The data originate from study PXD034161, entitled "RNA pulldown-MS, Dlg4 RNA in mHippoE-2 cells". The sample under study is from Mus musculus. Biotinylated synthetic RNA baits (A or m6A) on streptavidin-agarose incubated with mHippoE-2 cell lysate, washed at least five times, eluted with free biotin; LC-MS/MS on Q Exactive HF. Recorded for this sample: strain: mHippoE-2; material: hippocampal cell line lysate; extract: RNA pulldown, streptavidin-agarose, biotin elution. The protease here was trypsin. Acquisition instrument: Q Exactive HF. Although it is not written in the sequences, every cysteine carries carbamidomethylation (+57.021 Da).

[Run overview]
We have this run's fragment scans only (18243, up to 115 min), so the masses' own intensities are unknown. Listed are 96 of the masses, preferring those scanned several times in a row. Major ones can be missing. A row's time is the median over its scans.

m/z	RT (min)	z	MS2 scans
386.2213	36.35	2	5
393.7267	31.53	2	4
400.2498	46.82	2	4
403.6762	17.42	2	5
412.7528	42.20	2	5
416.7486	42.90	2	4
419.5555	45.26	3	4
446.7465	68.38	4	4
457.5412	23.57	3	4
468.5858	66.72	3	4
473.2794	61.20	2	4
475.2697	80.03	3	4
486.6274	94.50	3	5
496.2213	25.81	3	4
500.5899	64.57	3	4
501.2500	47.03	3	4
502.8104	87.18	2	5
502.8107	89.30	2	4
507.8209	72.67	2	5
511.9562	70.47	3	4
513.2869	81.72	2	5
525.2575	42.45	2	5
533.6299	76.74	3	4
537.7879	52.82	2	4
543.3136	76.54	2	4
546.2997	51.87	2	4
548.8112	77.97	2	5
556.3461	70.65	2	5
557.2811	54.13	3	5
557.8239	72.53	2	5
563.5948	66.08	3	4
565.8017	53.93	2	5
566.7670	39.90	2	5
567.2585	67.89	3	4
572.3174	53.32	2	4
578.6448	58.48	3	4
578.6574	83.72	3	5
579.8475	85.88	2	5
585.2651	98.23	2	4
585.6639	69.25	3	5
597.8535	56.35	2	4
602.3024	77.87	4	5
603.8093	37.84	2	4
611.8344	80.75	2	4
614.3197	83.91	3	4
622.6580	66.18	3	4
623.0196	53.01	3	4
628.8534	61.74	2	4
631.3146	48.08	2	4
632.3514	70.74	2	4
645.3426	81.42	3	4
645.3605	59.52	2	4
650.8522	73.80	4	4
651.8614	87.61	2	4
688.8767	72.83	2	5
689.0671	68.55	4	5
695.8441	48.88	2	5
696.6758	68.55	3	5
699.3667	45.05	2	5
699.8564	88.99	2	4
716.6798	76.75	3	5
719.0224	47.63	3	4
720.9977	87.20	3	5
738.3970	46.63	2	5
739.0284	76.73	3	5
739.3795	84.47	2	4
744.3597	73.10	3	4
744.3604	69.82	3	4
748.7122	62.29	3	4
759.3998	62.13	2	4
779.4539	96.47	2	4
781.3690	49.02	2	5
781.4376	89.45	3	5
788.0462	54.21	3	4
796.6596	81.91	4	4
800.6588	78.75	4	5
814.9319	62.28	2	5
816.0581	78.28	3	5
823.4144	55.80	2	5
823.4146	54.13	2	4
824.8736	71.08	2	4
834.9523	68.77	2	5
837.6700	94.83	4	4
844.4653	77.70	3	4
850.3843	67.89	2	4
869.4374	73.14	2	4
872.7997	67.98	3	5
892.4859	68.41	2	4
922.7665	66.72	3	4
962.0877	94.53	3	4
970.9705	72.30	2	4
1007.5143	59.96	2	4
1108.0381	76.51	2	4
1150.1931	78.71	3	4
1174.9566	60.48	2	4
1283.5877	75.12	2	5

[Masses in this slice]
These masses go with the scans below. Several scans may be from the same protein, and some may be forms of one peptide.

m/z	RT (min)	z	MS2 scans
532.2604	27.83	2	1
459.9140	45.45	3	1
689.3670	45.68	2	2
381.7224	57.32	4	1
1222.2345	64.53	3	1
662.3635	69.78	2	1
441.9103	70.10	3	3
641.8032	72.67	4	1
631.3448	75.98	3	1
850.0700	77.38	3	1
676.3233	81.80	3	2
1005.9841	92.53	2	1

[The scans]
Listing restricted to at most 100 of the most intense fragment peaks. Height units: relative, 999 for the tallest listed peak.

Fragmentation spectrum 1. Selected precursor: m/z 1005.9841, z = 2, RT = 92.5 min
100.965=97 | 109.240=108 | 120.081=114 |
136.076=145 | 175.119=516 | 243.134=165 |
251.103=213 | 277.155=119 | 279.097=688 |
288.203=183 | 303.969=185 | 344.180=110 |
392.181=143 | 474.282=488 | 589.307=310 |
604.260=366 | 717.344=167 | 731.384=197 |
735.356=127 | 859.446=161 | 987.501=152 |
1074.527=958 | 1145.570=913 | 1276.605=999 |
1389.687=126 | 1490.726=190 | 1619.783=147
Annotated peaks: 175.119 -> y1, 288.203 -> y2, 474.282 -> y3, 589.307 -> y4, 731.384 -> y6, 859.446 -> y7, 987.501 -> y8, 1074.527 -> y9, 1145.570 -> y10, 1276.605 -> y11, 1389.687 -> y12, 1490.726 -> y13, 1619.783 -> y14, 279.097 -> b2, 392.181 -> b3, 735.356 -> b6, 604.260 -> b5-H2O, 717.344 -> b6-H2O, 251.103 -> a2, 243.134 -> int(LE), 277.155 -> int(YL), 344.180 -> int(LET), 136.076 -> Imm-Y
Candidate: DYLETLMASQQAADWIR
Posterior probability: 0.99
Source protein: tRNA-dihydrouridine(47) synthase [NAD(P)(+)]-like (Dus3l, Q91XI1)

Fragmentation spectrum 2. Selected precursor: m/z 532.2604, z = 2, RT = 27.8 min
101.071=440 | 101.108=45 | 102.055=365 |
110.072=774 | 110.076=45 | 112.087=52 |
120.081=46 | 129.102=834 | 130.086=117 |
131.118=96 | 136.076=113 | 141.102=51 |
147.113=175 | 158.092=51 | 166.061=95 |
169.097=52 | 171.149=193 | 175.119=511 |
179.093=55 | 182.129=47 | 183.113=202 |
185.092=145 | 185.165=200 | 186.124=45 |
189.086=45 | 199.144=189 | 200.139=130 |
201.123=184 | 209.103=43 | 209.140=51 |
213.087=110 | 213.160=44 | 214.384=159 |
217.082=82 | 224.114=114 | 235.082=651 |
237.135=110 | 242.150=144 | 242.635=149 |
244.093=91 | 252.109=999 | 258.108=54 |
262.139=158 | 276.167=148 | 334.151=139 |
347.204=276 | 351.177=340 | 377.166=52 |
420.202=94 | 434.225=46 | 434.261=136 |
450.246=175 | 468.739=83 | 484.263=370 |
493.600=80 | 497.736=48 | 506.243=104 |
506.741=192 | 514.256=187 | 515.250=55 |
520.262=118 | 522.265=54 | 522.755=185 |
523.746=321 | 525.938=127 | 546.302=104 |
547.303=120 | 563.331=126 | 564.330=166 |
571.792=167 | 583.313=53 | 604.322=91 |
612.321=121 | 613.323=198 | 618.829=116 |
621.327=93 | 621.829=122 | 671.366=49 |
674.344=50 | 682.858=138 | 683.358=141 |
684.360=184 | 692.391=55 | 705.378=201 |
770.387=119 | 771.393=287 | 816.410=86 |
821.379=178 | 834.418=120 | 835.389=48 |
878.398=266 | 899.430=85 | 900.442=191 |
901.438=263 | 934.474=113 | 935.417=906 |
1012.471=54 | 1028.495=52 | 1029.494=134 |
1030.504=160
Annotated peaks: 175.119 -> y1, 420.202 -> y3, 604.322 -> y5, 821.379 -> y7, 878.398 -> y8, 935.417 -> y9, 186.124 -> b2, 158.092 -> y1-NH3, 169.097 -> b2-NH3, 101.108 -> a1, 523.746 -> precursor-NH3^2, 112.087 -> Imm-R-NH3
Candidate: KGGGCALMNR
Posterior probability: 0.99
Source protein: tRNA-dihydrouridine(47) synthase [NAD(P)(+)]-like (Dus3l, Q91XI1)

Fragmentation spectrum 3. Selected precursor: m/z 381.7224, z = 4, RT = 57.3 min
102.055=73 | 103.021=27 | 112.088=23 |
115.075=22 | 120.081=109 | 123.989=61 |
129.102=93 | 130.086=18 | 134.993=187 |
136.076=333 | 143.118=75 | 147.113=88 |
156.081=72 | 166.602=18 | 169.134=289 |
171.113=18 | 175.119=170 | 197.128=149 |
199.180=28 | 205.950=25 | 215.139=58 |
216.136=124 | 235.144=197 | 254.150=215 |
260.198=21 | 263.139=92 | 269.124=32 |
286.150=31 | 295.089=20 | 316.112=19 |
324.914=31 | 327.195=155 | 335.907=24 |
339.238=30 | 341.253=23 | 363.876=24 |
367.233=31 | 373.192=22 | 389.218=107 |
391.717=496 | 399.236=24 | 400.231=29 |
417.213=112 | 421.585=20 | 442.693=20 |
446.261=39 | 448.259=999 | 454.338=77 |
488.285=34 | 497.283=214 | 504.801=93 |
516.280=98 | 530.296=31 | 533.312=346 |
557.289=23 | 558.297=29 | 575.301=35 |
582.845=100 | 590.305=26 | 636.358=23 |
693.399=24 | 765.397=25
Annotated peaks: 175.119 -> y1, 400.231 -> y3, 497.283 -> y4, 327.195 -> y5^2, 391.717 -> y6^2, 448.259 -> y7^2, 504.801 -> y8^2, 533.312 -> y9^2, 582.845 -> y10^2, 263.139 -> b2, 516.280 -> b5, 286.150 -> y2-NH3, 636.358 -> y5-NH3, 765.397 -> y6-NH3, 235.144 -> a2, 488.285 -> a5, 143.118 -> int(GL-CO), 169.134 -> int(VP-CO), 171.113 -> int(GL), 197.128 -> int(VP), 254.150 -> int(PVG), 367.233 -> int(PVGL), 399.236 -> int(LER), 102.055 -> Imm-E, 112.088 -> Imm-R-NH3, 136.076 -> Imm-Y
Candidate: YVPVGLLERPPQR
Posterior probability: 0.99
Source protein: tRNA-dihydrouridine(47) synthase [NAD(P)(+)]-like (Dus3l, Q91XI1)
Likely interfering peptide: KLVILEGELK [z=3] - 147.113 -> y1, 260.198 -> y2, 341.253 -> b3, 446.261 -> y4, 454.338 -> b4, 575.301 -> y5

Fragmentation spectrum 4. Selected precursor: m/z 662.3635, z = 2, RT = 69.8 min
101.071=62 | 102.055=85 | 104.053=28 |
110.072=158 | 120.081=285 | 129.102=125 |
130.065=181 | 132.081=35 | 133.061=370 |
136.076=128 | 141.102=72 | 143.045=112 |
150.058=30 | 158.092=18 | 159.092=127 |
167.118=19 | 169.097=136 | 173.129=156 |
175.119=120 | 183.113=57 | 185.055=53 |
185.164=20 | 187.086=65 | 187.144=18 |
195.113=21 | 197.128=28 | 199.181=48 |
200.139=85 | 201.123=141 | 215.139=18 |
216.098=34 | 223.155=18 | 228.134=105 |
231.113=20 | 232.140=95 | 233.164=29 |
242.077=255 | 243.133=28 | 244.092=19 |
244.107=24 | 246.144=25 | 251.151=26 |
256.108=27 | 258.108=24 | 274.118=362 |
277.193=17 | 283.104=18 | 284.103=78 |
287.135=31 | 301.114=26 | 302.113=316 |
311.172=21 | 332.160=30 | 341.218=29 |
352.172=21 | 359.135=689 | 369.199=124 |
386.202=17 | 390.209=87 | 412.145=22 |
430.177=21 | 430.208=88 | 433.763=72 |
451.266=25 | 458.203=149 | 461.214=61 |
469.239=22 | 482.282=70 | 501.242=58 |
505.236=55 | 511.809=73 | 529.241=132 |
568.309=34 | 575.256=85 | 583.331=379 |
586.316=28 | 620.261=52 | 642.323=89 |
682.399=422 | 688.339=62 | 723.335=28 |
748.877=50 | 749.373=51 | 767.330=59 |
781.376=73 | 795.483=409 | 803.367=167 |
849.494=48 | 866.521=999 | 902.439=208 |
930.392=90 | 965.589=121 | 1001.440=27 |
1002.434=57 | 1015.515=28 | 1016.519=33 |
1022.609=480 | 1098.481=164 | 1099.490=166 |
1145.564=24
Annotated peaks: 175.119 -> y1, 232.140 -> y2, 369.199 -> y3, 482.282 -> y4, 583.331 -> y5, 682.399 -> y6, 795.483 -> y7, 866.521 -> y8, 433.763 -> y8^2, 965.589 -> y9, 1022.609 -> y10, 511.809 -> y10^2, 302.113 -> b2, 359.135 -> b3, 458.203 -> b4, 529.241 -> b5, 642.323 -> b6, 158.092 -> y1-NH3, 352.172 -> y3-NH3, 849.494 -> y8-NH3, 284.103 -> b2-H2O, 274.118 -> a2, 430.208 -> a4, 501.242 -> a5, 173.129 -> int(VT-CO), 183.113 -> int(VT-H2O), 187.144 -> int(TL-CO), 197.128 -> int(TL-H2O), 201.123 -> int(VT), 215.139 -> int(TL), 223.155 -> int(LH-CO), 228.134 -> int(GVA), 244.107 -> int(WG), 251.151 -> int(LH), 341.218 -> int(GVAL), 451.266 -> int(VTLH), 110.072 -> Imm-H, 159.092 -> Imm-W
Candidate: DWGVALVTLHGR
Posterior probability: 0.99
Source protein: tRNA-dihydrouridine(47) synthase [NAD(P)(+)]-like (Dus3l, Q91XI1)

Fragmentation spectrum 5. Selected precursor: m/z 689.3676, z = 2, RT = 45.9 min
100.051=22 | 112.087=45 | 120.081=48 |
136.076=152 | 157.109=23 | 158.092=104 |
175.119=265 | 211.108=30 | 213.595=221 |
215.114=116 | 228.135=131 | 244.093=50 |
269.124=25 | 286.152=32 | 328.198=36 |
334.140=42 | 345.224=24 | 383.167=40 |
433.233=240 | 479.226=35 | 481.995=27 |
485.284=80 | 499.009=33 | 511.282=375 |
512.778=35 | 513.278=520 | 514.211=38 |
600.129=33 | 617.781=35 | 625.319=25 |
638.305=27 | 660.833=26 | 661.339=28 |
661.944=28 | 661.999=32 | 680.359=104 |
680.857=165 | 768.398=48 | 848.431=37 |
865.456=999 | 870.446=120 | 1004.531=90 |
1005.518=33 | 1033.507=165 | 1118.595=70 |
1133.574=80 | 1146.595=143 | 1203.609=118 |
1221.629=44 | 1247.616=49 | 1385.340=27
Annotated peaks: 175.119 -> y1, 345.224 -> y3, 768.398 -> y6, 865.456 -> y7, 433.233 -> y7^2, 511.282 -> y8^2, 228.135 -> b2, 513.278 -> b4, 870.446 -> b7, 1033.507 -> b8, 1146.595 -> b9, 1203.609 -> b10, 157.109 -> y1-H2O, 158.092 -> y1-NH3, 215.114 -> y2-NH3, 328.198 -> y3-NH3, 848.431 -> y7-NH3, 1004.531 -> y8-NH3, 1133.574 -> y9-NH3, 1247.616 -> y10-NH3, 211.108 -> b2-NH3, 485.284 -> a4, 1005.518 -> a8, 1118.595 -> a9, 680.359 -> precursor-H2O^2, 680.857 -> precursor-NH3^2, 244.093 -> int(NE), 286.152 -> int(ER), 112.087 -> Imm-R-NH3, 136.076 -> Imm-Y
Candidate: INERPPYYLGR
Posterior probability: 0.99
Source protein: tRNA-dihydrouridine(47) synthase [NAD(P)(+)]-like (Dus3l, Q91XI1)

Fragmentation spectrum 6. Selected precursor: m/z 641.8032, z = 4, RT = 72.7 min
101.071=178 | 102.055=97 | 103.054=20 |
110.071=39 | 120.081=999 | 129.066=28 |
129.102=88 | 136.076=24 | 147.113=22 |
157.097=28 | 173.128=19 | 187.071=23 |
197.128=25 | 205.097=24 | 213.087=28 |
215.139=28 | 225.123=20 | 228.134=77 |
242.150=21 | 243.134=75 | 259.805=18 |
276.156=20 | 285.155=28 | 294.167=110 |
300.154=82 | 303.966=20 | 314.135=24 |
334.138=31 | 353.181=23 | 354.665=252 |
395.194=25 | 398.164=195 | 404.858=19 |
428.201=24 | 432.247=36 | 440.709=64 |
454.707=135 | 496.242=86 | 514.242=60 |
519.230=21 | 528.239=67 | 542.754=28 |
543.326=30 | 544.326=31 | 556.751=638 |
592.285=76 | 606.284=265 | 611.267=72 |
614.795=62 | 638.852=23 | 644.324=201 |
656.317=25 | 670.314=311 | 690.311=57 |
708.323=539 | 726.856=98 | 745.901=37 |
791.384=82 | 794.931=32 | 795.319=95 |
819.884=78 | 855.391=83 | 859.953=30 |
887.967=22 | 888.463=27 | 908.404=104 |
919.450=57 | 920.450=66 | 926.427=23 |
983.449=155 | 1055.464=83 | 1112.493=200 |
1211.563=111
Annotated peaks: 147.113 -> y1, 395.194 -> y3, 496.242 -> y4, 611.267 -> y5, 708.323 -> y6, 354.665 -> y6^2, 855.391 -> y7, 428.201 -> y7^2, 926.427 -> y8, 983.449 -> y9, 294.167 -> b2, 795.319 -> b6, 398.164 -> b6^2, 908.404 -> b7, 454.707 -> b7^2, 1055.464 -> b8, 528.239 -> b8^2, 1112.493 -> b9, 556.751 -> b9^2, 1211.563 -> b10, 606.284 -> b10^2, 670.314 -> b11^2, 726.856 -> b12^2, 791.384 -> b13^2, 819.884 -> b14^2, 129.102 -> y1-H2O, 432.247 -> y4-CH4SO, 644.324 -> y6-CH4SO, 919.450 -> y9-CH4SO, 276.156 -> b2-H2O, 519.230 -> b8-H2O^2, 129.066 -> int(GA), 157.097 -> int(GV), 187.071 -> int(EG), 205.097 -> int(FG), 213.087 -> int(PD), 215.139 -> int(LE-CO), 225.123 -> int(LE-H2O), 228.134 -> int(VQ), 242.150 -> int(QL), 243.134 -> int(LE), 285.155 -> int(GVQ), 300.154 -> int(LEG), 314.135 -> int(PDT), 101.071 -> Imm-Q, 102.055 -> Imm-E, 110.071 -> Imm-H, 120.081 -> Imm-F, 920.450 -> y9-CH4SO isotope
Candidate: RHPCEDIFGVQLEGAFPDTM[Oxidation]TK
Posterior probability: 0.99
Source protein: tRNA-dihydrouridine(47) synthase [NAD(P)(+)]-like (Dus3l, Q91XI1)

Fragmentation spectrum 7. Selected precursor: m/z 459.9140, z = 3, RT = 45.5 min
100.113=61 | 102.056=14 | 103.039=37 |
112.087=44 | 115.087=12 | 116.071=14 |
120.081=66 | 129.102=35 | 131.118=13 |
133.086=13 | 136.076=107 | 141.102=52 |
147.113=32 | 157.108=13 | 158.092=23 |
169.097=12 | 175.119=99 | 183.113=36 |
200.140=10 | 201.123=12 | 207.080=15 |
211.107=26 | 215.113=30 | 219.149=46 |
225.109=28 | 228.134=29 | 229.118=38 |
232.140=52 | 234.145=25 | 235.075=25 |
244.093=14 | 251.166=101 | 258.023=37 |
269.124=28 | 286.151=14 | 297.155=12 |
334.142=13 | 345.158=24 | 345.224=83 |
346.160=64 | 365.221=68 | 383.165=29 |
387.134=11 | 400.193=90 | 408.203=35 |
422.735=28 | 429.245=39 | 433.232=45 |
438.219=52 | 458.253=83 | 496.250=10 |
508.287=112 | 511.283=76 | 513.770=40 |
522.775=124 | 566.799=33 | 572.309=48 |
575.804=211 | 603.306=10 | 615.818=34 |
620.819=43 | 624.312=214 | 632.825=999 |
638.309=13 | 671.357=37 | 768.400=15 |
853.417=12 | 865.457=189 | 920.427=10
Same neutral mass as scan 5, at another charge and at about the same time. The peaks in common include scan 5's b2, y1, y3, y6, y7, y7^2 and y8^2.
Annotated peaks: 175.119 -> y1, 232.140 -> y2, 345.224 -> y3, 508.287 -> y4, 671.357 -> y5, 768.400 -> y6, 865.457 -> y7, 433.232 -> y7^2, 511.283 -> y8^2, 575.804 -> y9^2, 632.825 -> y10^2, 228.134 -> b2, 157.108 -> y1-H2O, 158.092 -> y1-NH3, 215.113 -> y2-NH3, 566.799 -> y9-H2O^2, 624.312 -> y10-NH3^2, 211.107 -> b2-NH3, 496.250 -> b4-NH3, 297.155 -> b5-NH3^2, 853.417 -> b7-NH3, 200.140 -> a2, 244.093 -> int(NE), 286.151 -> int(ER), 400.193 -> int(NER), 102.056 -> Imm-E, 112.087 -> Imm-R-NH3, 136.076 -> Imm-Y
Candidate: INERPPYYLGR
Posterior probability: 0.99
Source protein: tRNA-dihydrouridine(47) synthase [NAD(P)(+)]-like (Dus3l, Q91XI1)

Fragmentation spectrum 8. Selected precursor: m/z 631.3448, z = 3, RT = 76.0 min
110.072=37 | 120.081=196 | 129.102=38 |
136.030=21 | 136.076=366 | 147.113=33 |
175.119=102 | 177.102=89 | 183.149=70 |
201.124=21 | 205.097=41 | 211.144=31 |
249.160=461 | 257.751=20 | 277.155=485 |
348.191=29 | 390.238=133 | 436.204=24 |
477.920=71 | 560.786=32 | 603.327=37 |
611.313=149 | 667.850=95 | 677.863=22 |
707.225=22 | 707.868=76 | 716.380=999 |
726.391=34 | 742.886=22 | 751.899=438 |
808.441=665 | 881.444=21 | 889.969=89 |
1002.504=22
Annotated peaks: 175.119 -> y1, 560.786 -> y9^2, 611.313 -> y10^2, 667.850 -> y11^2, 716.380 -> y12^2, 751.899 -> y13^2, 808.441 -> y14^2, 889.969 -> y15^2, 277.155 -> b2, 390.238 -> b3, 1002.504 -> y8-NH3, 707.868 -> y12-NH3^2, 742.886 -> y13-H2O^2, 249.160 -> a2, 183.149 -> int(PL-CO), 211.144 -> int(PL), 348.191 -> int(YLA), 120.081 -> Imm-F, 136.076 -> Imm-Y
Candidate: LYLAPLTTCGNLPFRR
Posterior probability: 0.99
Source protein: tRNA-dihydrouridine(47) synthase [NAD(P)(+)]-like (Dus3l, Q91XI1)

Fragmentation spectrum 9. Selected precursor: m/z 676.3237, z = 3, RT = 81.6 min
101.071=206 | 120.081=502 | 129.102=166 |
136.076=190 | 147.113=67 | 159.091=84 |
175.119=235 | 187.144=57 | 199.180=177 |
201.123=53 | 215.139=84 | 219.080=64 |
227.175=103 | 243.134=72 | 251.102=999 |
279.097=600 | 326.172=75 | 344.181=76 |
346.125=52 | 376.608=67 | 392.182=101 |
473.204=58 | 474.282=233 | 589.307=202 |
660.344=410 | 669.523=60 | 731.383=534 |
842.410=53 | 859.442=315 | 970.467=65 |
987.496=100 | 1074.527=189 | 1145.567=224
Against scan 1, this peptide measures about 16.00 Da heavier. Recurring here: scan 1's y1, y3, y4, y6, y7, y8, y9 and y10.
Annotated peaks: 175.119 -> y1, 474.282 -> y3, 589.307 -> y4, 660.344 -> y5, 731.383 -> y6, 859.442 -> y7, 987.496 -> y8, 1074.527 -> y9, 1145.567 -> y10, 279.097 -> b2, 392.182 -> b3, 842.410 -> y7-NH3, 970.467 -> y8-NH3, 251.102 -> a2, 187.144 -> int(TL-CO), 215.139 -> int(TL), 219.080 -> int(M[Oxidation]A), 243.134 -> int(LE), 326.172 -> int(LET-H2O), 344.181 -> int(LET), 101.071 -> Imm-Q, 136.076 -> Imm-Y, 159.091 -> Imm-W
Candidate: DYLETLM[Oxidation]ASQQAADWIR
Posterior probability: 0.99
Source protein: tRNA-dihydrouridine(47) synthase [NAD(P)(+)]-like (Dus3l, Q91XI1)

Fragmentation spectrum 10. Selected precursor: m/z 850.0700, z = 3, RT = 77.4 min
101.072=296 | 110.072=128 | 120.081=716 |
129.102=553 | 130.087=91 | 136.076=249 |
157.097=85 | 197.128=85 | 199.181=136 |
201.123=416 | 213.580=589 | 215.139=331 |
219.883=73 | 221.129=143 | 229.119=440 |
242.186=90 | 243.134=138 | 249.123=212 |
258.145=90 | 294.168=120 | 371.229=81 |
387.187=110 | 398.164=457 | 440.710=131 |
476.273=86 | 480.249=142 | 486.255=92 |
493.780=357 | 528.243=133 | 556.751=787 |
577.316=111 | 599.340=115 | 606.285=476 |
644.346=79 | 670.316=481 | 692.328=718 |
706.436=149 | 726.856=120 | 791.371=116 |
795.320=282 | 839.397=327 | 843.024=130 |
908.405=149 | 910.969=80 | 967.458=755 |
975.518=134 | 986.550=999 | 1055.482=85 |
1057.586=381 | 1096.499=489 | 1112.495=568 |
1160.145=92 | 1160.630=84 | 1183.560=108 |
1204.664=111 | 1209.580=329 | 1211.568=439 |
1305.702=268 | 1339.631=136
Compared with scan 6, the neutral mass is about 16.00 Da lighter. Shared peaks include scan 6's b8^2, b9, b9^2, b10, b10^2, b11^2, b12^2 and b13^2. Moved by the same mass: that scan's y4 to 480.249, y6 to 692.328, y7 to 839.397, y9 to 967.458.
Annotated peaks: 480.249 -> y4, 692.328 -> y6, 839.397 -> y7, 967.458 -> y9, 1096.499 -> y10, 1209.580 -> y11, 294.168 -> b2, 795.320 -> b6, 398.164 -> b6^2, 908.405 -> b7, 1055.482 -> b8, 528.243 -> b8^2, 1112.495 -> b9, 556.751 -> b9^2, 1211.568 -> b10, 606.285 -> b10^2, 1339.631 -> b11, 670.316 -> b11^2, 726.856 -> b12^2, 791.371 -> b13^2, 129.102 -> y1-H2O, 130.087 -> y1-NH3, 157.097 -> int(GV), 201.123 -> int(DI-CO), 215.139 -> int(LE-CO), 229.119 -> int(DI), 243.134 -> int(LE), 101.072 -> Imm-Q, 110.072 -> Imm-H, 120.081 -> Imm-F
Candidate: RHPCEDIFGVQLEGAFPDTMTK
Posterior probability: 0.99
Source protein: tRNA-dihydrouridine(47) synthase [NAD(P)(+)]-like (Dus3l, Q91XI1)

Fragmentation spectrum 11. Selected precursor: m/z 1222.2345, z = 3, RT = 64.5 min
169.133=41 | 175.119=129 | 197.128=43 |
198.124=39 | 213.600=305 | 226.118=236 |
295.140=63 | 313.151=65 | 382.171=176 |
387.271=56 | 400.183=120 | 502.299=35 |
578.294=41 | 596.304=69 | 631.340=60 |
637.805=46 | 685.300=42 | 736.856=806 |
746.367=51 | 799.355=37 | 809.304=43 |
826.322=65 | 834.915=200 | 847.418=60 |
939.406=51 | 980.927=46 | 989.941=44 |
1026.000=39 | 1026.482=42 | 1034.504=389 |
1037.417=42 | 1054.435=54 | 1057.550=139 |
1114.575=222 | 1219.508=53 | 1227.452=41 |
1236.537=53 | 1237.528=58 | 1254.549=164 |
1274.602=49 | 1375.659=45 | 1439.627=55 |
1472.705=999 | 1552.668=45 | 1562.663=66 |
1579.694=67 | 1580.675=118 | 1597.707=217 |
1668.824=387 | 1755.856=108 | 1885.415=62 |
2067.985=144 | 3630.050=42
Annotated peaks: 175.119 -> y1, 387.271 -> y3, 502.299 -> y4, 631.340 -> y5, 746.367 -> y6, 847.418 -> y7, 1057.550 -> y9, 1114.575 -> y10, 1274.602 -> y11, 637.805 -> y11^2, 1375.659 -> y12, 1472.705 -> y13, 736.856 -> y13^2, 1668.824 -> y15, 834.915 -> y15^2, 1755.856 -> y16, 2067.985 -> y19, 1034.504 -> y19^2, 826.322 -> b7, 939.406 -> b8, 1054.435 -> b9, 1254.549 -> b11, 1439.627 -> b14, 1597.707 -> b16, 799.355 -> b16^2, 809.304 -> b7-NH3, 1037.417 -> b9-NH3, 1236.537 -> b11-H2O, 1237.528 -> b11-NH3, 1579.694 -> b16-H2O, 1580.675 -> b16-NH3, 989.941 -> b20-H2O^2, 169.133 -> int(PV-CO), 197.128 -> int(PV), 198.124 -> int(PQ-CO), 226.118 -> int(PQ), 295.140 -> int(PQS-H2O), 313.151 -> int(PQS), 400.183 -> int(PQSS), 596.304 -> int(PQSSPV)
Candidate: QNSCHAQLDTVGGAGTPQSSPVPTCGPLTDEDVIR
Posterior probability: 0.99
Source protein: tRNA-dihydrouridine(47) synthase [NAD(P)(+)]-like (Dus3l, Q91XI1)

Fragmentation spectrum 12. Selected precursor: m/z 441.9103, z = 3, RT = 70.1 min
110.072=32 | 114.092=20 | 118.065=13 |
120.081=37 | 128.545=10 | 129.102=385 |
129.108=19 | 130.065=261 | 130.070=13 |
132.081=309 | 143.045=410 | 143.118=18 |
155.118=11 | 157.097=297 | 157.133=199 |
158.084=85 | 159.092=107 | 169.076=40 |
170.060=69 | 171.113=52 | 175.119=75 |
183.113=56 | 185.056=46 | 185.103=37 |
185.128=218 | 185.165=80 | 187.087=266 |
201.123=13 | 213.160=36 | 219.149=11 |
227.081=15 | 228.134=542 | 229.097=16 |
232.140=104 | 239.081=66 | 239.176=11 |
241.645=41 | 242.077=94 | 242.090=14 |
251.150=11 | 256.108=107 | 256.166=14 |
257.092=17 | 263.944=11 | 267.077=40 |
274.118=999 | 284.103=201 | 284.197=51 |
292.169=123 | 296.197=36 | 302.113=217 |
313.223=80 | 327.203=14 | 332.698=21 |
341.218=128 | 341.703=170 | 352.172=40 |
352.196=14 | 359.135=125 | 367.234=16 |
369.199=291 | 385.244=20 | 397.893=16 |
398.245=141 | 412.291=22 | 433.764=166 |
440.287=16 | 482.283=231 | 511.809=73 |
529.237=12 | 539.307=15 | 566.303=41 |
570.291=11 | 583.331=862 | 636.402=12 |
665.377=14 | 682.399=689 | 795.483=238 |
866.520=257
Same neutral mass as scan 4, in a different charge state and at about the same time. Shared peaks include scan 4's y3, y4, y5, y6, y7, y8, y8^2 and y10^2.
Annotated peaks: 175.119 -> y1, 232.140 -> y2, 369.199 -> y3, 185.103 -> y3^2, 482.283 -> y4, 241.645 -> y4^2, 583.331 -> y5, 292.169 -> y5^2, 682.399 -> y6, 341.703 -> y6^2, 795.483 -> y7, 398.245 -> y7^2, 866.520 -> y8, 433.764 -> y8^2, 511.809 -> y10^2, 302.113 -> b2, 359.135 -> b3, 529.237 -> b5, 352.172 -> y3-NH3, 566.303 -> y5-NH3, 665.377 -> y6-NH3, 332.698 -> y6-H2O^2, 284.103 -> b2-H2O, 274.118 -> a2, 129.102 -> int(GV-CO), 143.118 -> int(VA-CO), 157.097 -> int(GV), 157.133 -> int(AL-CO), 171.113 -> int(VA), 183.113 -> int(VT-H2O), 185.128 -> int(AL), 185.165 -> int(LV-CO), 201.123 -> int(VT), 213.160 -> int(LV), 228.134 -> int(GVA), 251.150 -> int(LH), 284.197 -> int(VAL), 341.218 -> int(GVAL), 352.196 -> int(TLH), 385.244 -> int(ALVT), 110.072 -> Imm-H, 159.092 -> Imm-W
Candidate: DWGVALVTLHGR
Posterior probability: 0.99
Source protein: tRNA-dihydrouridine(47) synthase [NAD(P)(+)]-like (Dus3l, Q91XI1)

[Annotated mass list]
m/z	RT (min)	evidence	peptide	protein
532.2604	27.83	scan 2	KGGGCALMNR	Dus3l
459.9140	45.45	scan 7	INERPPYYLGR	Dus3l
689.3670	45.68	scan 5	INERPPYYLGR	Dus3l
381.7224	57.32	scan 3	YVPVGLLERPPQR	Dus3l
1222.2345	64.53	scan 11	QNSCHAQLDTVGGAGTPQSSPVPTCGPLTDEDVIR	Dus3l
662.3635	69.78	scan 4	DWGVALVTLHGR	Dus3l
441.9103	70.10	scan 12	DWGVALVTLHGR	Dus3l
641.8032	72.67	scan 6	RHPCEDIFGVQLEGAFPDTM[Oxidation]TK	Dus3l
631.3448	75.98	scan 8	LYLAPLTTCGNLPFRR	Dus3l
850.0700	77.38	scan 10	RHPCEDIFGVQLEGAFPDTMTK	Dus3l
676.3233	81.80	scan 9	DYLETLM[Oxidation]ASQQAADWIR	Dus3l
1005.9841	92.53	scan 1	DYLETLMASQQAADWIR	Dus3l

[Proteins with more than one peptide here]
- Scans 1, 2, 3, 4, 5, 6, 7, 8, 9, 10, 11 and 12: 8 peptides of tRNA-dihydrouridine(47) synthase [NAD(P)(+)]-like (Dus3l, Q91XI1). These scans cover residues 245-279, 294-309, 342-363, 391-400, 443-454 and 572-612 of its 637 residues.